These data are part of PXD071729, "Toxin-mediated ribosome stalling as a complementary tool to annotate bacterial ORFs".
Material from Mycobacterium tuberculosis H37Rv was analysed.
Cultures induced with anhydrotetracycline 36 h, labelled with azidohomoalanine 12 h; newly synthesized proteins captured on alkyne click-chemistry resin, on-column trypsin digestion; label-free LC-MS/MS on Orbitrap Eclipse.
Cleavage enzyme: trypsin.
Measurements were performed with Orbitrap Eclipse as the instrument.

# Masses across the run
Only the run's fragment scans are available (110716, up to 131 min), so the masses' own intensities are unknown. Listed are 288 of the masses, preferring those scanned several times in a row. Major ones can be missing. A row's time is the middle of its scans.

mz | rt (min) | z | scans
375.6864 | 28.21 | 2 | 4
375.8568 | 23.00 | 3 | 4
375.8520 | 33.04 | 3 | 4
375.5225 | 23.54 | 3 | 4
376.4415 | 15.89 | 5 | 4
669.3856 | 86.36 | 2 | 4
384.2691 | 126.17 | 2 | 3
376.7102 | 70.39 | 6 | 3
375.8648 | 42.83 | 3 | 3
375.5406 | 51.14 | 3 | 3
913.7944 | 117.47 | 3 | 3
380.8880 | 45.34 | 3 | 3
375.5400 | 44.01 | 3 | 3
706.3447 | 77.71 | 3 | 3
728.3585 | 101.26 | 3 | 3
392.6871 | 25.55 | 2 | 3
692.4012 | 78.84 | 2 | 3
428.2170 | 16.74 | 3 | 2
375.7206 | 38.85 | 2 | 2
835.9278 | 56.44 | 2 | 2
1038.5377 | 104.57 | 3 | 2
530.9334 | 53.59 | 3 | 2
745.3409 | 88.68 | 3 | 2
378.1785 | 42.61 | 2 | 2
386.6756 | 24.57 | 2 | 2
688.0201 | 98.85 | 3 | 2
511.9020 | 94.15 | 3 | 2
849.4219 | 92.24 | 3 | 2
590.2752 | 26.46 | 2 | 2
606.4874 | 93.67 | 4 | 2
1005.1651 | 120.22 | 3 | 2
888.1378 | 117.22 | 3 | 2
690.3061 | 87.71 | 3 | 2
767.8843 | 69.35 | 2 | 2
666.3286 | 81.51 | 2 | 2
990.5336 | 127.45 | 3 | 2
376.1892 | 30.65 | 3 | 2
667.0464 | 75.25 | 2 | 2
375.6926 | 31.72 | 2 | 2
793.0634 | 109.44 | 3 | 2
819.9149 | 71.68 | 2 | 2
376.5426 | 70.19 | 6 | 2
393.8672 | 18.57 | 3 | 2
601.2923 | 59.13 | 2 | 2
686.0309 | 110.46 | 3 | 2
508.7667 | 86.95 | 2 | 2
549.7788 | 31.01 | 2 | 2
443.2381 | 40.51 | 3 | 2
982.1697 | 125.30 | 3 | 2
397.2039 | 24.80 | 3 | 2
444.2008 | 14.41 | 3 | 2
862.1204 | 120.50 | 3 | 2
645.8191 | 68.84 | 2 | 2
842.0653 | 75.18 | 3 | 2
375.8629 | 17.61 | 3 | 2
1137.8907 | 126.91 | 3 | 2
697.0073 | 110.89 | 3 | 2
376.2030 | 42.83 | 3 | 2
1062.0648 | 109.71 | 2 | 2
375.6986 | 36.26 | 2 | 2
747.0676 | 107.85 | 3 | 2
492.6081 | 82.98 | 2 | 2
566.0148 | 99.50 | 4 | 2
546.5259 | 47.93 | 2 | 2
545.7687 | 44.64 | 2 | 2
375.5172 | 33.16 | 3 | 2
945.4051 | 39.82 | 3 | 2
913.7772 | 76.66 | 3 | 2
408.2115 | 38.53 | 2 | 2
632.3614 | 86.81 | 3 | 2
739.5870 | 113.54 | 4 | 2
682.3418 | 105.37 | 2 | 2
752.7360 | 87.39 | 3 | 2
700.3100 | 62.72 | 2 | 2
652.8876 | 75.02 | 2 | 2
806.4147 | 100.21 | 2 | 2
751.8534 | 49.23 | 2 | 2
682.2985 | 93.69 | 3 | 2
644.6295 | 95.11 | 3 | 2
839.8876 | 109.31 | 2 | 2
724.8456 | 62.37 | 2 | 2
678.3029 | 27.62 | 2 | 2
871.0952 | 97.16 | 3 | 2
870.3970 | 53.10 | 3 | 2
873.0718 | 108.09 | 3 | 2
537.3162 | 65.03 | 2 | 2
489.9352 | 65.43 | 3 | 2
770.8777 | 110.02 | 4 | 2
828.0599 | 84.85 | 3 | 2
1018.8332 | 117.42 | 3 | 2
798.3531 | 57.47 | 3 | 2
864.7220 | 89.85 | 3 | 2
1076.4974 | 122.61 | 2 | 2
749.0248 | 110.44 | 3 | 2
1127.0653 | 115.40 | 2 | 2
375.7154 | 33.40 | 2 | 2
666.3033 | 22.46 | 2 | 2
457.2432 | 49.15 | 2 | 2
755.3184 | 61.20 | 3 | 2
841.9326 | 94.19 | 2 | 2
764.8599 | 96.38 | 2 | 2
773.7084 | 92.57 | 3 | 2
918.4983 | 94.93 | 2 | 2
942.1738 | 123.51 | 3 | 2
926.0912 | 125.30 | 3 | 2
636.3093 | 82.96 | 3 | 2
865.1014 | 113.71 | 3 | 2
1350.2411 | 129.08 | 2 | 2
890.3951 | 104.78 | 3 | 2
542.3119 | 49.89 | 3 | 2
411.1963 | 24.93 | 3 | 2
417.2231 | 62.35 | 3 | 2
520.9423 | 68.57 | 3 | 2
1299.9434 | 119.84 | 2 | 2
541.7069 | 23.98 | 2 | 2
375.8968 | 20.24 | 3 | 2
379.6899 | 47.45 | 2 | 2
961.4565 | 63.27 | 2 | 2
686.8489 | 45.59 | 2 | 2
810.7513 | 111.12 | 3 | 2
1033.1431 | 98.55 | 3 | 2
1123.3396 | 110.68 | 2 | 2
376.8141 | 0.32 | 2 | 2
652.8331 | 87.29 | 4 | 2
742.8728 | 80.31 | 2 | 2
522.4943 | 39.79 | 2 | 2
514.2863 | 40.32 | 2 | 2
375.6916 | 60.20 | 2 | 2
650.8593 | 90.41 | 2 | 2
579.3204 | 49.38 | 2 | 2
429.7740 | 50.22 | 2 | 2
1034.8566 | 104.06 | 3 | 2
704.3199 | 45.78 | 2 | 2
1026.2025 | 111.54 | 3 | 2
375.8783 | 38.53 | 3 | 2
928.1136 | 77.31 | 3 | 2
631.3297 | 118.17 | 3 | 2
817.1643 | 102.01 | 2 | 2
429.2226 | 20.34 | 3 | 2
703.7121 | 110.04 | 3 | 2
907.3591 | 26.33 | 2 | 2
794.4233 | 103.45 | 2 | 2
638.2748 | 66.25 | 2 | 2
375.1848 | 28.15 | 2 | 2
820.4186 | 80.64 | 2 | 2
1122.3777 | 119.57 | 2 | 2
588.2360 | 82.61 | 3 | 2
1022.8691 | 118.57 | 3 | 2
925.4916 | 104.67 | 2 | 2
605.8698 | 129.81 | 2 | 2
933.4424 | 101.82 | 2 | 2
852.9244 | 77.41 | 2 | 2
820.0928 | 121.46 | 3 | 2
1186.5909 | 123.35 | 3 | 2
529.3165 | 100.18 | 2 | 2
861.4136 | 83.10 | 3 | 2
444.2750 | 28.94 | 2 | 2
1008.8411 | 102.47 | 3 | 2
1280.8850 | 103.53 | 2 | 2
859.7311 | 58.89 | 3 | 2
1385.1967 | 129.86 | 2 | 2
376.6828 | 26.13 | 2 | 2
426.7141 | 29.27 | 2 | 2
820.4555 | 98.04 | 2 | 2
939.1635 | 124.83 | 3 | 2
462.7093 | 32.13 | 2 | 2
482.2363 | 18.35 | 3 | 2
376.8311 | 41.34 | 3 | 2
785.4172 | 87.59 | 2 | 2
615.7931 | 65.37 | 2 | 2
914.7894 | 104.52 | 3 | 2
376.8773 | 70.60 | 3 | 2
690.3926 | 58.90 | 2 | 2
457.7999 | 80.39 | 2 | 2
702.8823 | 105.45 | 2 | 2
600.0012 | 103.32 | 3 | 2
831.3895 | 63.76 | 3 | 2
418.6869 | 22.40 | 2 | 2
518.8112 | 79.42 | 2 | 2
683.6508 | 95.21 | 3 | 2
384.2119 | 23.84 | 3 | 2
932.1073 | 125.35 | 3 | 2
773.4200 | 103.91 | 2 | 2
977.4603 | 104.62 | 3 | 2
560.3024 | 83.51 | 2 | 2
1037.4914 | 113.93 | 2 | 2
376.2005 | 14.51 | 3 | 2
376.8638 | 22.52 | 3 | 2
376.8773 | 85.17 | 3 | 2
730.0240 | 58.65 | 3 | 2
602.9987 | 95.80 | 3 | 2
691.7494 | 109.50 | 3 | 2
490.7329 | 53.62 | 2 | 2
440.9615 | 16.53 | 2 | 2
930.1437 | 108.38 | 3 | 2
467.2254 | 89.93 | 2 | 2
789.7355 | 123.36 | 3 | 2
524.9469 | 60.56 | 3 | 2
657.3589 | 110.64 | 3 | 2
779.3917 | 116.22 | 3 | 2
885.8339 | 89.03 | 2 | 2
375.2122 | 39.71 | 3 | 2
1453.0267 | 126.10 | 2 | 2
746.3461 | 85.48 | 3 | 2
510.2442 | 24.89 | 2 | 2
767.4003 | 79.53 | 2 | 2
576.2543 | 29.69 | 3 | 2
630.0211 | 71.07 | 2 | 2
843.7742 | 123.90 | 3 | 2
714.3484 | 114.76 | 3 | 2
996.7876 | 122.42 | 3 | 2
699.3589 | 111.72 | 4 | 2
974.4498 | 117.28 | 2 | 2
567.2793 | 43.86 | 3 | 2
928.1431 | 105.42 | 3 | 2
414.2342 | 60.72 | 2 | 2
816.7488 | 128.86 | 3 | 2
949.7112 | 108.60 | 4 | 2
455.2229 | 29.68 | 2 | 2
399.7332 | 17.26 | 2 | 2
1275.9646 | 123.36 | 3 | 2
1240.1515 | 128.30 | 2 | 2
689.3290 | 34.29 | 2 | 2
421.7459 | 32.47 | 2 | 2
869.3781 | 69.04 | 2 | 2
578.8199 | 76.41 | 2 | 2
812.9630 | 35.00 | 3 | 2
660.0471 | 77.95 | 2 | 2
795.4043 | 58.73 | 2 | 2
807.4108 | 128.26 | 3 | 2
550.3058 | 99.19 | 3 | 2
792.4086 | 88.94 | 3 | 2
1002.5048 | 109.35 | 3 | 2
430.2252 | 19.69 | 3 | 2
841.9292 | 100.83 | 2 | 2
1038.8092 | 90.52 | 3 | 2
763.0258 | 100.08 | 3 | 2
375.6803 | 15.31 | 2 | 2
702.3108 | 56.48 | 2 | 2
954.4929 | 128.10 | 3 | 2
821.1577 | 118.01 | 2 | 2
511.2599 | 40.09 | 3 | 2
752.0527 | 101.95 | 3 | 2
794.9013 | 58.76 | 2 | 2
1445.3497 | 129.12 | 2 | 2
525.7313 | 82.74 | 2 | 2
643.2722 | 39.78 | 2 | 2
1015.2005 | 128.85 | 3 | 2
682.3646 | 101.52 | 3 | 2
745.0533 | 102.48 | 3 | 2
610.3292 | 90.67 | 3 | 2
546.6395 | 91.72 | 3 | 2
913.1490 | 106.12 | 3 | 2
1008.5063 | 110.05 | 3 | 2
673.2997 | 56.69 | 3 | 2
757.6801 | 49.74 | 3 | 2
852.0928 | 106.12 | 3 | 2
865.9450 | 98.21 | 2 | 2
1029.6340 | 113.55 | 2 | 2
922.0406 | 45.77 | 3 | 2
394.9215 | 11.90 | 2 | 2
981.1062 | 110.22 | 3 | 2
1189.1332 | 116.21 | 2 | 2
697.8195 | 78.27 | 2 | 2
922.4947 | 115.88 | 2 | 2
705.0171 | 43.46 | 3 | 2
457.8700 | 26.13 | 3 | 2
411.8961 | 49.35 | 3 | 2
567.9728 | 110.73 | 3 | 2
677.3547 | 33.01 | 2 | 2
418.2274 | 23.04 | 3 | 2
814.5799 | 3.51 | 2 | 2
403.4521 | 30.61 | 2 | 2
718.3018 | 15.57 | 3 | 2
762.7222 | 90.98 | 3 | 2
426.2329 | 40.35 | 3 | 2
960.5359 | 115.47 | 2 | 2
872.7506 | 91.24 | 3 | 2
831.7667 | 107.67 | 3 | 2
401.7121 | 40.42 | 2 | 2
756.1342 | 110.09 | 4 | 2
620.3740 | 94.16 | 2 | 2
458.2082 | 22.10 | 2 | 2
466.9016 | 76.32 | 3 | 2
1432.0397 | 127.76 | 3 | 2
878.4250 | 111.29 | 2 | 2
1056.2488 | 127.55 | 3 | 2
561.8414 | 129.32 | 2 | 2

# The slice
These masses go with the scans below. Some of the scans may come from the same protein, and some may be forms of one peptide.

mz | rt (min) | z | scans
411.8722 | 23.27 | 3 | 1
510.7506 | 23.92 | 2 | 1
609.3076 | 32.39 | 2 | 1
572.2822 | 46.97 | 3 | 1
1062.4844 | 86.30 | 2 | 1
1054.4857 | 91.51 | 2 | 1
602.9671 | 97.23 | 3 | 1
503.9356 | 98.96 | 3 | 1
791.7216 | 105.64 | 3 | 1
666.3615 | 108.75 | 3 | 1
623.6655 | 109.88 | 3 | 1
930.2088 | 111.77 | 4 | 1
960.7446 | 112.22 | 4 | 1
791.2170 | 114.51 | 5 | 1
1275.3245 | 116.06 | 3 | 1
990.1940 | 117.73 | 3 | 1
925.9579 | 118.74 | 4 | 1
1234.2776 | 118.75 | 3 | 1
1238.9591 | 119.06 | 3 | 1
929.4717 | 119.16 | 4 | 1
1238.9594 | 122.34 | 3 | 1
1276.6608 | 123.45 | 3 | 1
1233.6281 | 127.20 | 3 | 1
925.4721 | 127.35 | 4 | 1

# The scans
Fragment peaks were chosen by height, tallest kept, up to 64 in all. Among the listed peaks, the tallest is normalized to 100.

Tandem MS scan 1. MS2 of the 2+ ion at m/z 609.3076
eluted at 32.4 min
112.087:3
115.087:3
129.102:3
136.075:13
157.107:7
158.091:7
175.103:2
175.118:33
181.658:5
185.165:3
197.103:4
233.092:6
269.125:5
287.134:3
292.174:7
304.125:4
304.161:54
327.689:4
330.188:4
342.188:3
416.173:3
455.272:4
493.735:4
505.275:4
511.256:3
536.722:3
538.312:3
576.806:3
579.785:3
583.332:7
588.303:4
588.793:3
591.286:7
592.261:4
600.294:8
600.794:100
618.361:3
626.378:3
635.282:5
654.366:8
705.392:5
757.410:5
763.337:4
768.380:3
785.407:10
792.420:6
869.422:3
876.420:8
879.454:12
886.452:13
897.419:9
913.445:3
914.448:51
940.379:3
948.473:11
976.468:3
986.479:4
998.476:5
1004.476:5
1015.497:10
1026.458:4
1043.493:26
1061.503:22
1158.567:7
Fragment matches:
175.12: y1 +R
304.16: y2 +E
635.28: y5 +AME
763.34: y6 +Q
876.42: y7 +I
1004.48: y8 +Q
1061.50: y9 +G
342.19: b3 +RGQ
455.27: b4 +I
583.33: b5 +Q
654.37: b6 +A
327.69: b6²⁺
785.41: b7 +M
914.45: b8 +E
1043.49: b9 +E
157.11: y1-H2O
158.09: y1-NH3
287.13: y2-NH3
416.17: y3-NH3
986.48: y8-H2O
493.74: y8-H2O²⁺
197.10: b2-NH3
768.38: b7-NH3
897.42: b8-NH3
1026.46: b9-NH3
757.41: a7
886.45: a8
1015.50: a9
600.29: prec-H2O²⁺
600.79: prec-NH3²⁺
112.09: imm. R-NH3
Interpretation: RGQIQAMEER
How sure: 0.99
Next best: none found
Protein: Elongation factor G (fusA, P9WNM7)

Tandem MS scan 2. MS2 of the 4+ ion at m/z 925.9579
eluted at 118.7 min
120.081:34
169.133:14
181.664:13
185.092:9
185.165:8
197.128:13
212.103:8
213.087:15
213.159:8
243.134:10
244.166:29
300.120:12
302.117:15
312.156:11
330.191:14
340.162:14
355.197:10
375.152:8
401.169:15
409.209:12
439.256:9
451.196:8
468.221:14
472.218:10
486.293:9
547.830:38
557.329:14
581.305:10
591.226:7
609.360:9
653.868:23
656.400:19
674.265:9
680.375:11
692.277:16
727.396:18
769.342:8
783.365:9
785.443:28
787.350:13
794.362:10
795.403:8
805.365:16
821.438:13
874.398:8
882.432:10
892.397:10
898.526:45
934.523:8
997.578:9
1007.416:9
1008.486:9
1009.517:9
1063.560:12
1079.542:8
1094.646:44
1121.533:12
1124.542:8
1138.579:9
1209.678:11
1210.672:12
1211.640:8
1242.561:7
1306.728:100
Fragment matches:
244.17: y2 +PK
486.29: y4 +IE
557.33: y5 +A
656.40: y6 +V
785.44: y7 +E
898.53: y8 +I
1094.65: y10 +PV
547.83: y10²⁺
1209.68: y11 +D
1306.73: y12 +P
653.87: y12²⁺
727.40: y13²⁺ +F
591.23: b6
692.28: b7 +T
805.37: b8 +L
892.40: b9 +S
1007.42: b10 +D
355.20: y3-H2O
300.12: b3-H2O
401.17: b4-H2O
674.27: b7-H2O
787.35: b8-H2O
169.13: internal-PV-CO
185.09: internal-DP-CO
185.17: internal-IV-CO
197.13: internal-PV
212.10: internal-PN
213.09: internal-DP
213.16: internal-IV
243.13: internal-LE
312.16: internal-DPV
340.16: internal-PNQ
375.15: internal-TTGD
409.21: internal-PDPV
439.26: internal-PVIE
468.22: internal-PNQQ
581.31: internal-PNQQI
609.36: internal-PVIEVA
680.38: internal-PNQQIV
120.08: imm. F
1210.67: y11 M+1
Interpretation: DTTTGDTLSDPNQQIVLESMTFPDPVIEVAIEPK
How sure: 0.90
Next best: none found
Protein: Elongation factor G (fusA, P9WNM7)

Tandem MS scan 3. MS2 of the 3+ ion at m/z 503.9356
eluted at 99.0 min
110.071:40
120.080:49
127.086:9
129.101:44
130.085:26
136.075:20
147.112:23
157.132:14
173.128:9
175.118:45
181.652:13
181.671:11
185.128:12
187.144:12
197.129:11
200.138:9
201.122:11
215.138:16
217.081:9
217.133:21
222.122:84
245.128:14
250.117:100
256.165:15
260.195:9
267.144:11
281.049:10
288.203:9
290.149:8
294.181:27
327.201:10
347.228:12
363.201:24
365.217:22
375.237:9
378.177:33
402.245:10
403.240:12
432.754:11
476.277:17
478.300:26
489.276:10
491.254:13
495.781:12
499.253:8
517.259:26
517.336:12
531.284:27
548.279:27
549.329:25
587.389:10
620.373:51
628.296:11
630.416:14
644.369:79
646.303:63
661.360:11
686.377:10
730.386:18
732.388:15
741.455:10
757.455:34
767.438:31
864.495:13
Fragment matches:
147.11: y1 +K
294.18: y2 +F
365.22: y3 +A
478.30: y4 +L
620.37: y6 +AA
767.44: y7 +F
864.50: y8 +P
432.75: y8²⁺
200.14: b2 +KA
517.26: b5 +TTD
646.30: b6 +E
129.10: y1-H2O
130.09: y1-NH3
499.25: b5-H2O
628.30: b6-H2O
256.17: internal-AAL
290.15: internal-FAA
327.20: internal-AALA
120.08: imm. F
Interpretation: KATTDEPFAALAFK
How sure: 0.99
Next best: none found
Protein: Elongation factor G (fusA, P9WNM7)

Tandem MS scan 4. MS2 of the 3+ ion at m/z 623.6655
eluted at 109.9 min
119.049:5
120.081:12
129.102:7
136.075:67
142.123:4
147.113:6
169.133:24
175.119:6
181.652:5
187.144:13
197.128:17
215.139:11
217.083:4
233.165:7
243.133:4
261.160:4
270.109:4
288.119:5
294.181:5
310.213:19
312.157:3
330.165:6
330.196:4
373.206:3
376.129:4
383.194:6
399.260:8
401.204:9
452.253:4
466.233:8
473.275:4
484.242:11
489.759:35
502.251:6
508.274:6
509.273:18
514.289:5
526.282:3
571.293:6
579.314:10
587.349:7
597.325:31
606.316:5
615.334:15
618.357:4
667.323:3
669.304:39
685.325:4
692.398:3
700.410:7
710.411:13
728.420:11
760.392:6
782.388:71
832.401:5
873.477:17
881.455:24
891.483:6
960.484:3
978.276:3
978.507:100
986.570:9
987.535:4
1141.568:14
Fragment matches:
147.11: y1 +K
294.18: y2 +F
452.25: y4 +SA
509.27: y5 +G
669.30: y6 +C[Carbamidomethyl]
782.39: y7 +L
881.46: y8 +V
978.51: y9 +P
489.76: y9²⁺
1141.57: y10 +Y
571.29: y10²⁺
215.14: b2 +LT
399.26: b4 +IA
615.33: b6 +SE
728.42: b7 +I
891.48: b8 +Y
129.10: y1-H2O
197.13: b2-H2O
310.21: b3-H2O
597.33: b6-H2O
710.41: b7-H2O
873.48: b8-H2O
187.14: a2
217.08: internal-SE
243.13: internal-EI
270.11: internal-ASE-H2O
288.12: internal-ASE
312.16: internal-SEI-H2O
330.17: internal-SEI
373.21: internal-TIAS
376.13: internal-C[Carbamidomethyl]GSA
401.20: internal-IASE
473.28: internal-IYPV
120.08: imm. F
136.08: imm. Y
Interpretation: LTIASEIYPVLC[Carbamidomethyl]GSAFK
How sure: 0.99
Next best: none found
Protein: Elongation factor G (fusA, P9WNM7)

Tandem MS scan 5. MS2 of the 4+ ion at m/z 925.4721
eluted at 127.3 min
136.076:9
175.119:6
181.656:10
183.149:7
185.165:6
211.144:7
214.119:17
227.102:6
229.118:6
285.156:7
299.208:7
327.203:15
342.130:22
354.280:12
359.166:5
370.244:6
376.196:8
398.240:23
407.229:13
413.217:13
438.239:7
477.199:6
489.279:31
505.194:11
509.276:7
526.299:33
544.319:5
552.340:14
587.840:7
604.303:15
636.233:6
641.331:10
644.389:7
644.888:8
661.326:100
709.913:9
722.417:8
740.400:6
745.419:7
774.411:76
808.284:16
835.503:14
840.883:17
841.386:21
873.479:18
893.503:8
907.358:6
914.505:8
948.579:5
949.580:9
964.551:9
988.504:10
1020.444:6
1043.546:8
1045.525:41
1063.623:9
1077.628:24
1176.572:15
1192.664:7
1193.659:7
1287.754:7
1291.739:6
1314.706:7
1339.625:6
Fragment matches:
175.12: y1 +R
376.20: y3 +NS
489.28: y4 +L
604.30: y5 +D
661.33: y6 +G
774.41: y7 +I
873.48: y8 +V
988.50: y9 +D
1045.53: y10 +G
1176.57: y11 +M
1339.63: y12 +Y
840.88: y15²⁺ +PED
214.12: b3 +AAA
327.20: b4 +L
398.24: b5 +A
526.30: b6 +Q
722.42: b8 +PV
835.50: b9 +I
948.58: b10 +L
1077.63: b11 +E
1287.75: b13 +PI
359.17: y3-NH3
509.28: b6-NH3
299.21: a4
370.24: a5
183.15: internal-PI-CO
211.14: internal-PI
227.10: internal-EP
229.12: internal-VE
342.13: internal-PED
505.19: internal-PEDY
552.34: internal-PVILE
636.23: internal-PEDYM
641.33: internal-PIMAVE
136.08: imm. Y
841.39: y15²⁺ M+1
Interpretation: AAALAQPVILEPIMAVEVTTPEDYMGDVIGDLNSR
How sure: 0.99
Next best: none found
Protein: Elongation factor G (fusA, P9WNM7)

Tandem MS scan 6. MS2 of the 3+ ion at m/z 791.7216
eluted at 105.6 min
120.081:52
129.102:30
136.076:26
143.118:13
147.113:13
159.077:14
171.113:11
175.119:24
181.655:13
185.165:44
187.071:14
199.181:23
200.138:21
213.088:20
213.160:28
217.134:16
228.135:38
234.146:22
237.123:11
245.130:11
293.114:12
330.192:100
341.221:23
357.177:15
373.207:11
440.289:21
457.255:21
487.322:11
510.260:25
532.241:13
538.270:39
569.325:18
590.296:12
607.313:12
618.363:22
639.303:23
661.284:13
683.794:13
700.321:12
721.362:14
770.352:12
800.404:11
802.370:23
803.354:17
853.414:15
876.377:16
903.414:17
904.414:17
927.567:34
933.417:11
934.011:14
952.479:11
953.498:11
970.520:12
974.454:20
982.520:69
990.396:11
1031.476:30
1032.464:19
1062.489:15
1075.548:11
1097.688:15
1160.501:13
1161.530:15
Fragment matches:
147.11: y1 +K
234.15: y2 +S
510.26: y4 +FE
639.30: y5 +E
802.37: y6 +Y
903.41: y7 +T
974.45: y8 +A
1031.48: y9 +G
213.16: b2 +VI
440.29: b4 +IN
129.10: y1-H2O
185.17: a2
341.22: internal-IIN
357.18: internal-NLE
532.24: internal-PFTGE
661.28: internal-PFTGEE
120.08: imm. F
136.08: imm. Y
904.41: y7 M+1
Interpretation: VIINLEPFTGEEGATYEFESK
How sure: 0.99
Next best: none found
Protein: Elongation factor G (fusA, P9WNM7)

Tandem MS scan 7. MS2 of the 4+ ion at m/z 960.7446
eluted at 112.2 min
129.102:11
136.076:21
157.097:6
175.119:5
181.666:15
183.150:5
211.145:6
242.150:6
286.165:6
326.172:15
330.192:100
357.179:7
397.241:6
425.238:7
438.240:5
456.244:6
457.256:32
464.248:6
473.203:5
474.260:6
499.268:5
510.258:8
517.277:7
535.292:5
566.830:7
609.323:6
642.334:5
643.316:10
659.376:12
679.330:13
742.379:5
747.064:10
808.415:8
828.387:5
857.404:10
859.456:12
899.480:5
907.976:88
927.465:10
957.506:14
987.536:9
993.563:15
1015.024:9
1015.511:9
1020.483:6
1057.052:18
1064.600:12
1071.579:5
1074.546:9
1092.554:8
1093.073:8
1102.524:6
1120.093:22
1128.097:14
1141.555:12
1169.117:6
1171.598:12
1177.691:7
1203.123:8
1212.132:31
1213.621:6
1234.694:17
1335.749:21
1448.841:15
Fragment matches:
175.12: y1 +R
1074.55: y9
1171.60: y10 +P
517.28: y14³⁺
859.46: y16²⁺ +PA
907.98: y17²⁺ +P
957.51: y18²⁺ +V
1015.02: y19²⁺ +D
1071.58: y20²⁺ +L
1120.09: y21²⁺ +P
747.06: y21³⁺
1212.13: y23²⁺ +PS
808.42: y23³⁺
157.10: b2 +GV
642.33: b6
828.39: b8 +DA
927.47: b9 +V
1141.56: b11 +VD
857.40: y7-H2O
1203.12: y23-H2O²⁺
129.10: a2
242.15: internal-AIG
326.17: internal-PLD
425.24: internal-PLDV
510.26: internal-PSPLD
609.32: internal-PSPLDV
643.32: internal-PM[Oxidation]LDAV
136.08: imm. Y
Interpretation: GVQPM[Oxidation]LDAVVDYLPSPLDVPPAIGHAPAKEDEEVVR
How sure: 0.90
Next best: none found
Protein: Elongation factor G (fusA, P9WNM7)
Further peaks fit a co-eluting peptide: ATTTVITGLAGVTAYEILK [z=2] - b5 474.26, y9 993.56, y10 1064.60, y11 1177.69, y13 1335.75, y14 1448.84

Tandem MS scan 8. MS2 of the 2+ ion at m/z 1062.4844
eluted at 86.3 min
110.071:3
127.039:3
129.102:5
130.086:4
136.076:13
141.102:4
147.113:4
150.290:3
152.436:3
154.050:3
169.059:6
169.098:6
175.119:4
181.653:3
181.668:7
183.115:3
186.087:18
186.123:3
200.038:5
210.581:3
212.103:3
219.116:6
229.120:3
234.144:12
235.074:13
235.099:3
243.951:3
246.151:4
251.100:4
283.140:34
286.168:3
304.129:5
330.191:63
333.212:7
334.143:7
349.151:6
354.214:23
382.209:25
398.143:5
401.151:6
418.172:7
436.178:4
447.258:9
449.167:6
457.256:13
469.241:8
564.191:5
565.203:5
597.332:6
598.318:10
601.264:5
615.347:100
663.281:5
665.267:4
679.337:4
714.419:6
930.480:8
Fragment matches:
147.11: y1 +K
234.14: y2 +S
333.21: y3 +V
447.26: y4 +N
615.35: y6 +PA
714.42: y7 +V
930.48: y9 +SE
186.09: b2 +AN
349.15: b3 +Y
436.18: b4 +S
129.10: y1-H2O
130.09: y1-NH3
597.33: y6-H2O
598.32: y6-NH3
169.06: b2-NH3
418.17: b4-H2O
565.20: b5-H2O
665.27: b6-NH3
141.10: internal-PA-CO
169.10: internal-PA
235.07: internal-SM[Oxidation]
251.10: internal-YS
283.14: internal-PAN
334.14: internal-SM[Oxidation]V
382.21: internal-VPAN
469.24: internal-PANVS
136.08: imm. Y
Interpretation: ANYSM[Oxidation]VFDSYSEVPANVSK
How sure: 0.99
Next best: none found
Protein: Elongation factor G (fusA, P9WNM7)

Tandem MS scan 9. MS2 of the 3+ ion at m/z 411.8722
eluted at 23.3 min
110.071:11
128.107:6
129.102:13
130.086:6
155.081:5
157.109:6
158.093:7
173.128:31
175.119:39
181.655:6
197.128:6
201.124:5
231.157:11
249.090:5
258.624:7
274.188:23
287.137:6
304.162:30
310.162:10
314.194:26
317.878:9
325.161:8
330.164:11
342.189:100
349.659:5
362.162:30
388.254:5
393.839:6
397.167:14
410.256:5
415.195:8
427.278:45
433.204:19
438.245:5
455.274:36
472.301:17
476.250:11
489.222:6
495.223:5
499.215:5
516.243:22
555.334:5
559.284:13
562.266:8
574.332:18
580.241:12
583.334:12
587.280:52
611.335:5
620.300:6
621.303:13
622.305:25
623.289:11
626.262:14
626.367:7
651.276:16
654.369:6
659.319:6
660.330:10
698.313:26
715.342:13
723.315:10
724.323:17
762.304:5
Compared with scan 1, this peptide measures about 15.99 Da heavier. Recurring here: that scan's b3, b4, b5, b6, y1 and y2. Shifted by that mass: scan 1's y5 to 651.28.
Fragment matches:
175.12: y1 +R
304.16: y2 +E
433.20: y3 +E
580.24: y4 +M[Oxidation]
651.28: y5 +A
342.19: b3 +RGQ
455.27: b4 +I
583.33: b5 +Q
654.37: b6 +A
157.11: y1-H2O
158.09: y1-NH3
287.14: y2-NH3
415.20: y3-H2O
516.24: y4-CH4SO
587.28: y5-CH4SO
715.34: y6-CH4SO
762.30: y6-NH3
325.16: b3-NH3
438.25: b4-NH3
314.19: a3
427.28: a4
555.33: a5
Interpretation: RGQIQAM[Oxidation]EER
How sure: 0.99
Next best: none found
Protein: Elongation factor G (fusA, P9WNM7)

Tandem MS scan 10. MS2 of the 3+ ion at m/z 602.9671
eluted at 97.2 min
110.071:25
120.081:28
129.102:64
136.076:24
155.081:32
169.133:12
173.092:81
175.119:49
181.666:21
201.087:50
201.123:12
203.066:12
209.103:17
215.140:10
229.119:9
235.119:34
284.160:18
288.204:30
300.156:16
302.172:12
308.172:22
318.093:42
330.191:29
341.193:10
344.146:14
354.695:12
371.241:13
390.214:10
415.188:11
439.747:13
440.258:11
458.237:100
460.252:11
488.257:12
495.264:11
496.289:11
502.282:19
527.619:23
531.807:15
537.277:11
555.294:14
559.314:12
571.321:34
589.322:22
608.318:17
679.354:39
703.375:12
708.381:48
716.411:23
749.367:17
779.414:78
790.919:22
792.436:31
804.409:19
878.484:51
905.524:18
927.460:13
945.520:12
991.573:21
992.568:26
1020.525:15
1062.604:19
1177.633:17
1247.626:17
Fragment matches:
175.12: y1 +R
288.20: y2 +L
460.25: y4 +GD
559.31: y5 +V
779.41: y7 +GY
209.10: b2 +AH
308.17: b3 +V
110.07: imm. H
120.08: imm. F
136.08: imm. Y
Interpretation: AHVPLSEM[Oxidation]FGYVGDLR
How sure: 0.90
Next best: none found
Protein: Elongation factor G (fusA, P9WNM7)
Further peaks fit a co-eluting peptide: AESDDLDALVAHLPADR [z=3] - b2 201.09, y4 458.24, y5 571.32, y6 708.38, y8 878.48, y9 991.57, y10 1062.60, y11 1177.63

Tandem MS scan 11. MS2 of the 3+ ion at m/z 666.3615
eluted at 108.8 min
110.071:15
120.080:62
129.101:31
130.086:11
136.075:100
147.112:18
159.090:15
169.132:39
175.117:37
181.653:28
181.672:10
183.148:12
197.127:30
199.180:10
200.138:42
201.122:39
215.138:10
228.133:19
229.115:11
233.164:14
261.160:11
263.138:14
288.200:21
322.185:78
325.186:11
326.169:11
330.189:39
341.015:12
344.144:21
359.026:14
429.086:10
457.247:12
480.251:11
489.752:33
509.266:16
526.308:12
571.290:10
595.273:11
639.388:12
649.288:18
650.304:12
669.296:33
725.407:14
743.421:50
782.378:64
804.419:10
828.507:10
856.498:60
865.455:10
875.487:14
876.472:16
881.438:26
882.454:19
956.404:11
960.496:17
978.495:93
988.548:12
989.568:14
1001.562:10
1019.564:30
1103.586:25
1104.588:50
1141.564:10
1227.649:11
Compared with scan 4, this peptide measures about 128.09 Da heavier. Shared peaks include that scan's y5, y6, y7, y8, y9, y9²⁺, y10 and y10²⁺. Shifted by that mass: that scan's b6 to 743.42 (b7 here), b7 to 856.50 (b8 here), b8 to 1019.56 (b9 here).
Fragment matches:
147.11: y1 +K
509.27: y5
669.30: y6 +C[Carbamidomethyl]
782.38: y7 +L
881.44: y8 +V
978.50: y9 +P
489.75: y9²⁺
1141.56: y10 +Y
571.29: y10²⁺
743.42: b7
856.50: b8 +I
1019.56: b9 +Y
129.10: y1-H2O
130.09: y1-NH3
960.50: y9-H2O
725.41: b7-H2O
1001.56: b9-H2O
828.51: a8
169.13: internal-PV-CO
197.13: internal-PV
215.14: internal-LT
120.08: imm. F
136.08: imm. Y
Interpretation: KLTIASEIYPVLC[Carbamidomethyl]GSAFK
How sure: 0.90
Next best: none found
Protein: Elongation factor G (fusA, P9WNM7)

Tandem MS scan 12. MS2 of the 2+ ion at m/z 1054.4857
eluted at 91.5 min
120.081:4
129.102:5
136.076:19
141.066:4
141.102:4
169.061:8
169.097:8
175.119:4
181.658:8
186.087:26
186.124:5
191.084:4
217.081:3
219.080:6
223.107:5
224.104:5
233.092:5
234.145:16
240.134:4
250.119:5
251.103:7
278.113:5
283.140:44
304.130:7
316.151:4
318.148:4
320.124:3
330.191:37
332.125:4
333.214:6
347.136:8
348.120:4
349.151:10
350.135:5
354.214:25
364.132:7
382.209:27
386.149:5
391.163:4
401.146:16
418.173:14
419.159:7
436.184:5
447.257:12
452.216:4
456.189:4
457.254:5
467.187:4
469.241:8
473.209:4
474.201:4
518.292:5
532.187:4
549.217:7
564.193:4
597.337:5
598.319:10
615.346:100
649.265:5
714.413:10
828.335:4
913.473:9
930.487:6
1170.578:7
Against scan 8, this peptide measures about 16.00 Da lighter. The peaks in common include that scan's b3, b4, y2, y3, y4, y6, y7 and y9.
Fragment matches:
234.15: y2 +SK
333.21: y3 +V
447.26: y4 +N
518.29: y5 +A
615.35: y6 +P
714.41: y7 +V
930.49: y9 +SE
186.09: b2 +AN
349.15: b3 +Y
436.18: b4 +S
129.10: y1-H2O
597.34: y6-H2O
598.32: y6-NH3
169.06: b2-NH3
332.13: b3-NH3
418.17: b4-H2O
419.16: b4-NH3
549.22: b5-H2O
649.27: b6-NH3
141.10: internal-PA-CO
169.10: internal-PA
191.08: internal-SM-CO
217.08: internal-SE
219.08: internal-SM
223.11: internal-YS-CO
233.09: internal-YS-H2O
250.12: internal-NY-CO
251.10: internal-YS
278.11: internal-NY
283.14: internal-PAN
316.15: internal-SEV
318.15: internal-SMV
350.14: internal-FDS
382.21: internal-VPAN
469.24: internal-PANVS
120.08: imm. F
136.08: imm. Y
Interpretation: ANYSMVFDSYSEVPANVSK
How sure: 0.99
Next best: none found
Protein: Elongation factor G (fusA, P9WNM7)

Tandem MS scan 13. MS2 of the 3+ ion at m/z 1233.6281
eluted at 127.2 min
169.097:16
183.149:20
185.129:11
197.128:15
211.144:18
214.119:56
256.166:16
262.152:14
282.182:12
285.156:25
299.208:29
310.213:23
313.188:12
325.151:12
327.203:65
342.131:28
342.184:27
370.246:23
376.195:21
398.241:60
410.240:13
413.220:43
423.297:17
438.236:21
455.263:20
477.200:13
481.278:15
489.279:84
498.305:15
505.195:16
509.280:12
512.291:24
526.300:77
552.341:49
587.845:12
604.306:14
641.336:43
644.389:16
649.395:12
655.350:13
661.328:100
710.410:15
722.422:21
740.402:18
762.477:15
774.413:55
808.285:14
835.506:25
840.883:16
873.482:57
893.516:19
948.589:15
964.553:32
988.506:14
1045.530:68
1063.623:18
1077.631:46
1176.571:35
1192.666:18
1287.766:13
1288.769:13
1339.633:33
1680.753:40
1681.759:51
The same neutral mass as scan 5, at another charge and at about the same time. Recurring here: that scan's y6, y7, y8, y9, y10, y11, y12 and y15²⁺.
Fragment matches:
262.15: y2 +SR
376.20: y3 +N
489.28: y4 +L
604.31: y5 +D
661.33: y6 +G
774.41: y7 +I
873.48: y8 +V
988.51: y9 +D
1045.53: y10 +G
1176.57: y11 +M
1339.63: y12 +Y
1680.75: y15 +PED
840.88: y15²⁺
214.12: b3 +AAA
327.20: b4 +L
398.24: b5 +A
526.30: b6 +Q
722.42: b8 +PV
835.51: b9 +I
948.59: b10 +L
1077.63: b11 +E
1287.77: b13 +PI
299.21: a4
370.25: a5
498.31: a6
183.15: internal-PI-CO
185.13: internal-AL
197.13: internal-PV
211.14: internal-PI
256.17: internal-AAL
310.21: internal-PVI
313.19: internal-LAQ
342.13: internal-PED
342.18: internal-PIM
410.24: internal-LAQP
413.22: internal-PIMA
423.30: internal-PVIL
505.20: internal-PEDY
512.29: internal-PIMAV
552.34: internal-PVILE
641.34: internal-PIMAVE
649.40: internal-PVILEP
1288.77: b13 M+1
1681.76: y15 M+1
Interpretation: AAALAQPVILEPIMAVEVTTPEDYMGDVIGDLNSR
How sure: 0.99
Next best: none found
Protein: Elongation factor G (fusA, P9WNM7)

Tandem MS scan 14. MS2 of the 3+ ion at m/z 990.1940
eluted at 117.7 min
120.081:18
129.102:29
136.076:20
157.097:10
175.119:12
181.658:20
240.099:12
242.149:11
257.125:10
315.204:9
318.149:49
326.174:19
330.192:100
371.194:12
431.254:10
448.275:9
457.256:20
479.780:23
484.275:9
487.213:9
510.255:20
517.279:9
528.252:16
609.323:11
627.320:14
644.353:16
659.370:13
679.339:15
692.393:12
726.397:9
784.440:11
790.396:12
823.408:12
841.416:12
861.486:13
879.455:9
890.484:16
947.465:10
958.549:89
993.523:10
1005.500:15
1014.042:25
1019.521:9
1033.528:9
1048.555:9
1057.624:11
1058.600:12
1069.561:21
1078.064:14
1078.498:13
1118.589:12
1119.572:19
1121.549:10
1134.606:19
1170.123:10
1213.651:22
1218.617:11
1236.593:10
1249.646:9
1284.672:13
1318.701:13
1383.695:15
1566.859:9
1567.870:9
Fragment matches:
315.20: y3 +PAK
861.49: y9
431.25: y9²⁺
958.55: y10 +P
479.78: y10²⁺
1057.62: y11 +V
1566.86: y16
157.10: b2 +GV
726.40: y15-H2O²⁺
1284.67: y25-H2O²⁺
993.52: b10-NH3
1383.70: b13-H2O
1318.70: b26-NH3²⁺
129.10: a2
242.15: internal-AIG
326.17: internal-PLD
510.26: internal-PSPLD
528.25: internal-PMLDA
609.32: internal-PSPLDV
627.32: internal-PMLDAV
136.08: imm. Y
1567.87: y16 M+1
Interpretation: GVQPMLDAVVDYLPSPLDVPPAIGHAPAK picked at isotope +1
How sure: 0.60
Next best: none of these - 0.40
Protein: Elongation factor G (fusA, P9WNM7), if the peptide is right

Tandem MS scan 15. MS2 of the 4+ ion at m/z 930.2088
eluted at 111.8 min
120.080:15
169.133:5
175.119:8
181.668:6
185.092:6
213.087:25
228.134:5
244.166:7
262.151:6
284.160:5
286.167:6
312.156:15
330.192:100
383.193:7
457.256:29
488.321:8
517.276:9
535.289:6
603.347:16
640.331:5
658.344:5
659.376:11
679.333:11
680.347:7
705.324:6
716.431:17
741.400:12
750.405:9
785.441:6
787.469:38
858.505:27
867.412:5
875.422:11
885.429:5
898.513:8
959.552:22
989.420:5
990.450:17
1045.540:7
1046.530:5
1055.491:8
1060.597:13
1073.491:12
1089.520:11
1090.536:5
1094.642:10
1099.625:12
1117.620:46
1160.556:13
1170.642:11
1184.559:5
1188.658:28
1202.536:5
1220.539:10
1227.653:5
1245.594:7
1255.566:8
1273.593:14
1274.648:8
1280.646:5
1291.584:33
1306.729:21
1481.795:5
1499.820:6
Fragment matches:
244.17: y2 +PK
785.44: y7
898.51: y8 +I
1094.64: y10 +PV
1306.73: y12 +PD
989.42: b10-H2O
120.08: imm. F
Interpretation: DTTTGDTLSDPNQQIVLESM[Oxidation]TFPDPVIEVAIEPK picked at isotope +1
How sure: 0.60
Next best: none of these - 0.40
Protein: Elongation factor G (fusA, P9WNM7), if the peptide is right

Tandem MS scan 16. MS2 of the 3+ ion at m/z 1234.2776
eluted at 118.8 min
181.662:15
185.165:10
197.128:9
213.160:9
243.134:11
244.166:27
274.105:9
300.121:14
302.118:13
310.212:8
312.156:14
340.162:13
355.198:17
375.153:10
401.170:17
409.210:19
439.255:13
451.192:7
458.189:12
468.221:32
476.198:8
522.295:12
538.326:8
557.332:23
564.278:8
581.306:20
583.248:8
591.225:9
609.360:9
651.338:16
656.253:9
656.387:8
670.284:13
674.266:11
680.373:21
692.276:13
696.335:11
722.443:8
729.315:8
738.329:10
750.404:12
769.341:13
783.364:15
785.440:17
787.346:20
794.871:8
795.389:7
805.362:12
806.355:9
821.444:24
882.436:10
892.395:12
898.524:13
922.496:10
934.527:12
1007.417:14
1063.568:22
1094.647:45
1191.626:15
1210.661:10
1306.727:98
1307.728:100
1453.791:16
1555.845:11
The same neutral mass as scan 2, at another charge and at about the same time. Recurring here: scan 2's b9, b10, y2, y5, y7, y8, y10 and y12.
Fragment matches:
244.17: y2 +PK
557.33: y5 +AIE
785.44: y7 +EV
898.52: y8 +I
1094.65: y10 +PV
1306.73: y12 +PD
1453.79: y13 +F
476.20: b5
591.23: b6 +D
692.28: b7 +T
805.36: b8 +L
892.40: b9 +S
1007.42: b10 +D
355.20: y3-H2O
300.12: b3-H2O
401.17: b4-H2O
458.19: b5-H2O
674.27: b7-H2O
787.35: b8-H2O
274.11: internal-TGD
310.21: internal-PVI
312.16: internal-DPV
340.16: internal-PNQ
375.15: internal-TTGD
409.21: internal-PDPV
439.26: internal-PVIE
468.22: internal-PNQQ
522.30: internal-PDPVI
538.33: internal-PVIEV
581.31: internal-PNQQI
609.36: internal-PVIEVA
651.34: internal-PDPVIE
680.37: internal-PNQQIV
1307.73: y12 M+1
Interpretation: DTTTGDTLSDPNQQIVLESMTFPDPVIEVAIEPK
How sure: 0.90
Next best: none found
Protein: Elongation factor G (fusA, P9WNM7)

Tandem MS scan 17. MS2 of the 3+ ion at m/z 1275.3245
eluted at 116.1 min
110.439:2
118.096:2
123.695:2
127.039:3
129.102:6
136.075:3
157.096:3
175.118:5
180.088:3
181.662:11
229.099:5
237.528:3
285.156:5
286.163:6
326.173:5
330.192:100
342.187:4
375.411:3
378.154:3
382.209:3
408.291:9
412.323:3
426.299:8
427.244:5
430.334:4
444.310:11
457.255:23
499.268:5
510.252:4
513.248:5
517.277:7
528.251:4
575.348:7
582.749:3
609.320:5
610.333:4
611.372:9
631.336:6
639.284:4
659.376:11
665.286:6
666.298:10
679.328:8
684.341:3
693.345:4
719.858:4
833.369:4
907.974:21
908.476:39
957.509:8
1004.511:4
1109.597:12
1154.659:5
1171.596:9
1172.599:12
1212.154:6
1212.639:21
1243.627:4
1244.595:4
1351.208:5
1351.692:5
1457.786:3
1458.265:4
Relative to scan 7, the neutral mass is about 16.00 Da lighter. Shared peaks include scan 7's b2, y1, y10, y17²⁺ and y18²⁺.
Fragment matches:
175.12: y1 +R
631.34: y5
1171.60: y10
907.97: y17²⁺
957.51: y18²⁺ +V
157.10: b2 +GV
285.16: b3 +Q
382.21: b4 +P
513.25: b5 +M
129.10: a2
136.08: imm. Y
908.48: y17²⁺ M+1
1172.60: y10 M+1
Interpretation: GVQPMLDAVVDYLPSPLDVPPAIGHAPAKEDEEVVR
How sure: 0.90
Next best: none found
Protein: Elongation factor G (fusA, P9WNM7)

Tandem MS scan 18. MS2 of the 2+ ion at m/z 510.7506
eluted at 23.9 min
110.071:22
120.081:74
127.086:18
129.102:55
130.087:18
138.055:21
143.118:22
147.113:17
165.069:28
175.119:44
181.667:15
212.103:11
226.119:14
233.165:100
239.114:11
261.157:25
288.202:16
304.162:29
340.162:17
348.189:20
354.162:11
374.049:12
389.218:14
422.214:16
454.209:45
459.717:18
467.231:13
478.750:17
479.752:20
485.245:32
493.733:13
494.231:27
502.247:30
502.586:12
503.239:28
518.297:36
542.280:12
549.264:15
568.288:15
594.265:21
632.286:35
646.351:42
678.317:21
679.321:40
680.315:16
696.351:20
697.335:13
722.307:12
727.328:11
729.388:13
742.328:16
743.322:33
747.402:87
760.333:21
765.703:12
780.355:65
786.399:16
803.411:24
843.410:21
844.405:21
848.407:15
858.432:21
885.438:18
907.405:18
Fragment matches:
147.11: y1 +K
348.19: y3 +SN
485.25: y4 +H
632.29: y5 +M[Oxidation]
907.41: y7 +FQ
454.21: y7²⁺
261.16: b2 +LF
389.22: b3 +Q
760.33: b6 +M[Oxidation]HS
129.10: y1-H2O
130.09: y1-NH3
467.23: y4-H2O
568.29: y5-CH4SO
843.41: y7-CH4SO
696.35: b6-CH4SO
742.33: b6-H2O
743.32: b6-NH3
233.17: a2
478.75: prec-CH4SO²⁺
110.07: imm. H
120.08: imm. F
844.41: y7-CH4SO M+1
Interpretation: LFQM[Oxidation]HSNK
How sure: 0.99
Next best: none found
Protein: Elongation factor G (fusA, P9WNM7)

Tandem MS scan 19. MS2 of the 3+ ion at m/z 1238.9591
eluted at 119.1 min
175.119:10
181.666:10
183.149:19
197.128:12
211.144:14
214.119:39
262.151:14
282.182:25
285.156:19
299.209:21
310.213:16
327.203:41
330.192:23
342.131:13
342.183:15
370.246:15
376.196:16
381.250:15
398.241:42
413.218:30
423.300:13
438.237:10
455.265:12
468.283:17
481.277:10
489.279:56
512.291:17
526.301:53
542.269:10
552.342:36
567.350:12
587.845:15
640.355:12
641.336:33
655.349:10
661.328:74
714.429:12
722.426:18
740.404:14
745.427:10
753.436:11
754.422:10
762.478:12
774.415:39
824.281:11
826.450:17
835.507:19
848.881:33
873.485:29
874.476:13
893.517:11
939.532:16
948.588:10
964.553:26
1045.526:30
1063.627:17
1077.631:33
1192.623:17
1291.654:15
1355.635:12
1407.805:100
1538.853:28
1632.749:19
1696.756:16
Relative to scan 13, this peptide measures about 15.99 Da heavier. Shared peaks include that scan's b11, y2, y3, y4, y6, y7, y8 and y10. Shifted by that mass, divided by the ion's charge: that scan's y12 to 1355.64, y15 to 1696.76, y15²⁺ to 848.88.
Fragment matches:
175.12: y1 +R
262.15: y2 +S
376.20: y3 +N
489.28: y4 +L
661.33: y6 +GD
774.42: y7 +I
873.49: y8 +V
1045.53: y10 +GD
1355.64: y12 +YM[Oxidation]
1696.76: y15 +PED
848.88: y15²⁺
214.12: b3 +AAA
327.20: b4 +L
398.24: b5 +A
526.30: b6 +Q
722.43: b8 +PV
835.51: b9 +I
948.59: b10 +L
1077.63: b11 +E
1632.75: y15-CH4SO
299.21: a4
370.25: a5
183.15: internal-PI-CO
197.13: internal-PV
211.14: internal-PI
310.21: internal-PVI
342.13: internal-PED
342.18: internal-PIM
423.30: internal-PVIL
512.29: internal-PIMAV
552.34: internal-PVILE
641.34: internal-PIMAVE
Interpretation: AAALAQPVILEPIMAVEVTTPEDYM[Oxidation]GDVIGDLNSR
How sure: 0.99
Next best: none found
Protein: Elongation factor G (fusA, P9WNM7)

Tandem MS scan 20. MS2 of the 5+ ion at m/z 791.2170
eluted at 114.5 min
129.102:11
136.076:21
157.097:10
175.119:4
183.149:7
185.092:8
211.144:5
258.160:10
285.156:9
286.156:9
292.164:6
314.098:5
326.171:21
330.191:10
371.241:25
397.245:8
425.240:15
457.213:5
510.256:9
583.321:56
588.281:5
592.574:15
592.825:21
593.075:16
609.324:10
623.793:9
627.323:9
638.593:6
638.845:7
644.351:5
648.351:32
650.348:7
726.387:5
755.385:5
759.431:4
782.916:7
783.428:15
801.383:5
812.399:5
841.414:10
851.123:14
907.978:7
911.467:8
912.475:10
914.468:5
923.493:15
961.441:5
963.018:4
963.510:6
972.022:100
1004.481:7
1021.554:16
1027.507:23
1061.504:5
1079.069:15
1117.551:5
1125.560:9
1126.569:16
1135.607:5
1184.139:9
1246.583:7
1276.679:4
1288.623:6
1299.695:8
Against scan 17, this peptide measures about 128.10 Da heavier. Recurring here: scan 17's b2 and b3. Shifted by that mass, divided by the ion's charge: scan 17's y5 to 759.43 (y6 here), y10 to 1299.70 (y11 here), y17²⁺ to 972.02 (y18²⁺ here), y18²⁺ to 1021.55 (y19²⁺ here).
Fragment matches:
759.43: y6
292.16: y7³⁺ +D
1299.70: y11
650.35: y11²⁺
782.92: y14²⁺ +GHA
923.49: y17²⁺ +PAI
972.02: y18²⁺ +P
648.35: y18³⁺
1021.55: y19²⁺ +V
1079.07: y20²⁺ +D
1135.61: y21²⁺ +L
1184.14: y22²⁺ +P
851.12: y24³⁺ +PS
157.10: b2 +GV
285.16: b3 +Q
812.40: b8
911.47: b9 +V
1125.56: b11 +VD
1288.62: b12 +Y
592.83: y10-H2O²⁺
963.02: y18-H2O²⁺
963.51: y18-NH3²⁺
129.10: a2
183.15: internal-LP-CO
185.09: internal-PS
211.14: internal-LP
326.17: internal-PLD
425.24: internal-PLDV
457.21: internal-PMLD
510.26: internal-PSPLD
609.32: internal-PSPLDV
136.08: imm. Y
Interpretation: GVQPMLDAVVDYLPSPLDVPPAIGHAPAKEDEEVVRK
How sure: 0.90
Next best: none found
Protein: Elongation factor G (fusA, P9WNM7)
Further peaks fit a co-eluting peptide: WVASVEELM[Oxidation]NAVDESIPDPVR [z=3] - y1 175.12, b2 286.16, y3 371.24, y5 583.32, b7 801.38, y8 912.48, b8 914.47, y9 1027.51, b9 1061.50, y10 1126.57, b11 1246.58

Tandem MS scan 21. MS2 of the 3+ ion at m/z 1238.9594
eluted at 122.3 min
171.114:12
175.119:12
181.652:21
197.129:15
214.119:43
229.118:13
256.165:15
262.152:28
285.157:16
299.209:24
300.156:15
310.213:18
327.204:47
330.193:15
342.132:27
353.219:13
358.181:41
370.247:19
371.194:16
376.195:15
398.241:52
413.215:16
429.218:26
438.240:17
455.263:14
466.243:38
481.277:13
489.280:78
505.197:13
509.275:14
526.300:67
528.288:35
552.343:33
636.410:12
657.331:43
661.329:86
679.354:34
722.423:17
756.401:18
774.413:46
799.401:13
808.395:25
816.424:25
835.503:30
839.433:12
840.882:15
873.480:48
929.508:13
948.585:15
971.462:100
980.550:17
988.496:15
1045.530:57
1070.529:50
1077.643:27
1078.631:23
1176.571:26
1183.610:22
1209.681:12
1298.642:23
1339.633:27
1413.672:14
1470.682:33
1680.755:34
The same precursor as scan 19, but 3 min later. A modification may sit on another residue here, which would move the fragments between the two sites. Recurring here: that scan's y1, y2, y3, y4, y6, y7, y8 and y10.
Fragment matches:
175.12: y1 +R
262.15: y2 +S
376.20: y3 +N
489.28: y4 +L
661.33: y6 +GD
774.41: y7 +I
873.48: y8 +V
1045.53: y10 +GD
1176.57: y11 +M
1339.63: y12 +Y
1680.76: y15 +PED
840.88: y15²⁺
214.12: b3 +AAA
327.20: b4 +L
398.24: b5 +A
526.30: b6 +Q
722.42: b8 +PV
835.50: b9 +I
948.59: b10 +L
358.18: y3-H2O
756.40: y7-H2O
509.28: b6-NH3
299.21: a4
370.25: a5
197.13: internal-PV
229.12: internal-VE
256.17: internal-AAL
310.21: internal-PVI
342.13: internal-PED
429.22: internal-PIM[Oxidation]A
505.20: internal-PEDY
528.29: internal-PIM[Oxidation]AV
552.34: internal-PVILE
657.33: internal-PIM[Oxidation]AVE
Interpretation: AAALAQPVILEPIM[Oxidation]AVEVTTPEDYMGDVIGDLNSR
How sure: 0.99
Next best: none found
Protein: Elongation factor G (fusA, P9WNM7)
Further peaks fit a co-eluting peptide: AVEAFLNALQNEDFDTVDAALGDDLVYENVGFSR [z=3] - b2 171.11, b3 300.16, b4 371.19, y4 466.24, y6 679.35, y7 808.40, b8 816.42, b9 929.51, y8 971.46, y9 1070.53, y10 1183.61, y11 1298.64, y12 1413.67, y13 1470.68

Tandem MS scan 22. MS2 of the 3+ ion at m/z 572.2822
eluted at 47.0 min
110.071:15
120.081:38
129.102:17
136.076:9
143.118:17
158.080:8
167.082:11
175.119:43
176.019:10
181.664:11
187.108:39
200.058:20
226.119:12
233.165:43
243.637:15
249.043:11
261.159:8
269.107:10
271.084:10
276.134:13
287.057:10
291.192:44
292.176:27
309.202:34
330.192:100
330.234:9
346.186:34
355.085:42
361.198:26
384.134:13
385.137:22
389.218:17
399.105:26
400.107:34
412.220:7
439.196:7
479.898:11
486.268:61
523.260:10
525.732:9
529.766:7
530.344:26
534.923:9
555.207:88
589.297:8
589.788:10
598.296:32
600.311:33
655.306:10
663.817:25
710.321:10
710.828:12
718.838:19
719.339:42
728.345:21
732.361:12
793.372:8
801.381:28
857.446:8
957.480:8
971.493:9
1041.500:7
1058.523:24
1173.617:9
Against scan 18, the neutral mass is about 694.34 Da heavier. Recurring here: that scan's b2 and b3. Shifted by that mass, divided by the ion's charge: that scan's y7²⁺ to 801.38 (y13²⁺ here).
Fragment matches:
175.12: y1 +R
486.27: y4 +PVD
243.64: y4²⁺
600.31: y5 +N
857.45: y7 +KE
971.49: y8 +N
1058.52: y9 +S
529.77: y9²⁺
598.30: y10²⁺ +H
801.38: y13²⁺ +FQM
261.16: b2 +LF
389.22: b3 +Q
663.82: b11²⁺
1041.50: y9-NH3
589.79: y10-NH3²⁺
718.84: y12-H2O²⁺
655.31: b11-NH3²⁺
233.17: a2
110.07: imm. H
120.08: imm. F
Interpretation: LFQMHSNKENPVDR
How sure: 0.99
Next best: none found
Protein: Elongation factor G (fusA, P9WNM7)

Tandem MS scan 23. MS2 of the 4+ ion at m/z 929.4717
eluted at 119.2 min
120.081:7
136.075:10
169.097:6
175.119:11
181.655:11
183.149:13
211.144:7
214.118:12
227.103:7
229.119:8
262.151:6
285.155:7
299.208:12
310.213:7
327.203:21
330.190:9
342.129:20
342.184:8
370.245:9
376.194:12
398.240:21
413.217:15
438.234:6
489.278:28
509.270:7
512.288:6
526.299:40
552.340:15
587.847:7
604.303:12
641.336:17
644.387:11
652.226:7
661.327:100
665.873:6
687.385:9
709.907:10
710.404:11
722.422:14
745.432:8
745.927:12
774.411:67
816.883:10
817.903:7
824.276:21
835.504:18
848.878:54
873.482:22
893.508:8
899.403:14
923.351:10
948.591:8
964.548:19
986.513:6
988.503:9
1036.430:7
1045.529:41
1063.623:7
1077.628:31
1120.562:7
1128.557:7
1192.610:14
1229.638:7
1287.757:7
Same neutral mass as scan 21, at another charge, but 3 min earlier. A modification may sit on another residue here, which would move the fragments between the two sites. The peaks in common include scan 21's y1, y2, y3, y4, y6, y7, y8 and y10.
Fragment matches:
175.12: y1 +R
262.15: y2 +S
376.19: y3 +N
489.28: y4 +L
604.30: y5 +D
661.33: y6 +G
774.41: y7 +I
873.48: y8 +V
988.50: y9 +D
1045.53: y10 +G
848.88: y15²⁺
899.40: y16²⁺ +T
214.12: b3 +AAA
327.20: b4 +L
398.24: b5 +A
526.30: b6 +Q
722.42: b8 +PV
835.50: b9 +I
948.59: b10 +L
1077.63: b11 +E
1287.76: b13 +PI
816.88: y15-CH4SO²⁺
509.27: b6-NH3
299.21: a4
370.25: a5
183.15: internal-PI-CO
211.14: internal-PI
227.10: internal-EP
229.12: internal-VE
310.21: internal-PVI
342.13: internal-PED
342.18: internal-PIM
512.29: internal-PIMAV
552.34: internal-PVILE
641.34: internal-PIMAVE
652.23: internal-PEDYM[Oxidation]
136.08: imm. Y
Interpretation: AAALAQPVILEPIMAVEVTTPEDYM[Oxidation]GDVIGDLNSR
How sure: 0.99
Next best: none found
Protein: Elongation factor G (fusA, P9WNM7)

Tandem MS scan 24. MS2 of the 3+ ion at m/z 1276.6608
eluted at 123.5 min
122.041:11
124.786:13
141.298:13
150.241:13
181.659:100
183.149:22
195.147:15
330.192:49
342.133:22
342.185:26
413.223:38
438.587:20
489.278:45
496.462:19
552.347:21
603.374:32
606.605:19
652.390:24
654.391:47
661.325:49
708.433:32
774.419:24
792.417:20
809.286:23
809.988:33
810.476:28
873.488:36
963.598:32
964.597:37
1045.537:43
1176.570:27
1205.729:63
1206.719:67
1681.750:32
Fragment matches:
489.28: y4
661.33: y6 +GD
774.42: y7 +I
873.49: y8 +V
1045.54: y10 +GD
1176.57: y11 +M
654.39: b7
963.60: b10 +PVI
1205.73: b12 +LE
603.37: b12²⁺
708.43: b14²⁺ +PI
342.13: internal-PED
342.19: internal-PIM
413.22: internal-PIMA
964.60: b10 M+1
Interpretation: KAAALAQPVILEPIMAVEVTTPEDYMGDVIGDLNSR picked at isotope +1
How sure: 0.90
Next best: none found
Protein: Elongation factor G (fusA, P9WNM7)

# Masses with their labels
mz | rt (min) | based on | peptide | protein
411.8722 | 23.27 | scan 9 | RGQIQAM[Oxidation]EER | fusA
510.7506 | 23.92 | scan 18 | LFQM[Oxidation]HSNK | fusA
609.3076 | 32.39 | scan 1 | RGQIQAMEER | fusA
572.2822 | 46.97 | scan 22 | LFQMHSNKENPVDR | fusA
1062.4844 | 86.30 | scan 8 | ANYSM[Oxidation]VFDSYSEVPANVSK | fusA
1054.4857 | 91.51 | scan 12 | ANYSMVFDSYSEVPANVSK | fusA
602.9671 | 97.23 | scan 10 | AHVPLSEM[Oxidation]FGYVGDLR | fusA
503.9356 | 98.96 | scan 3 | KATTDEPFAALAFK | fusA
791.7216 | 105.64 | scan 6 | VIINLEPFTGEEGATYEFESK | fusA
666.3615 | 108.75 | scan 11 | KLTIASEIYPVLC[Carbamidomethyl]GSAFK | fusA
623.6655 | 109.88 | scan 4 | LTIASEIYPVLC[Carbamidomethyl]GSAFK | fusA
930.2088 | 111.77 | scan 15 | DTTTGDTLSDPNQQIVLESM[Oxidation]TFPDPVIEVAIEPK picked at isotope +1 (uncertain) | fusA, if the peptide is right
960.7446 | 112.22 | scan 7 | GVQPM[Oxidation]LDAVVDYLPSPLDVPPAIGHAPAKEDEEVVR | fusA
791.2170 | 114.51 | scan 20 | GVQPMLDAVVDYLPSPLDVPPAIGHAPAKEDEEVVRK | fusA
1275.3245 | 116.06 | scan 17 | GVQPMLDAVVDYLPSPLDVPPAIGHAPAKEDEEVVR | fusA
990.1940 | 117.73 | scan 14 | GVQPMLDAVVDYLPSPLDVPPAIGHAPAK picked at isotope +1 (uncertain) | fusA, if the peptide is right
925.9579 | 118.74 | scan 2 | DTTTGDTLSDPNQQIVLESMTFPDPVIEVAIEPK | fusA
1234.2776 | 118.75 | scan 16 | DTTTGDTLSDPNQQIVLESMTFPDPVIEVAIEPK | fusA
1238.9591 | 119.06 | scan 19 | AAALAQPVILEPIMAVEVTTPEDYM[Oxidation]GDVIGDLNSR | fusA
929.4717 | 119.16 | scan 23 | AAALAQPVILEPIMAVEVTTPEDYM[Oxidation]GDVIGDLNSR | fusA
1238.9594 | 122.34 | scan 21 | AAALAQPVILEPIM[Oxidation]AVEVTTPEDYMGDVIGDLNSR | fusA
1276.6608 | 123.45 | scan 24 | KAAALAQPVILEPIMAVEVTTPEDYMGDVIGDLNSR picked at isotope +1 | fusA
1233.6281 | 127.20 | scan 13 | AAALAQPVILEPIMAVEVTTPEDYMGDVIGDLNSR | fusA
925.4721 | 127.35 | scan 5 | AAALAQPVILEPIMAVEVTTPEDYMGDVIGDLNSR | fusA

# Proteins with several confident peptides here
- Scans 1, 2, 3, 4, 5, 6, 7, 8, 9, 10, 11, 12, 13, 16, 17, 18, 19, 20, 21, 22, 23 and 24: 14 peptides of Elongation factor G (fusA, P9WNM7). These scans cover residues 251-268, 271-320, 360-373, 387-420, 515-535, 599-644, 652-667 and 674-692 of its 701 residues. Scans 14 and 15 may belong here too.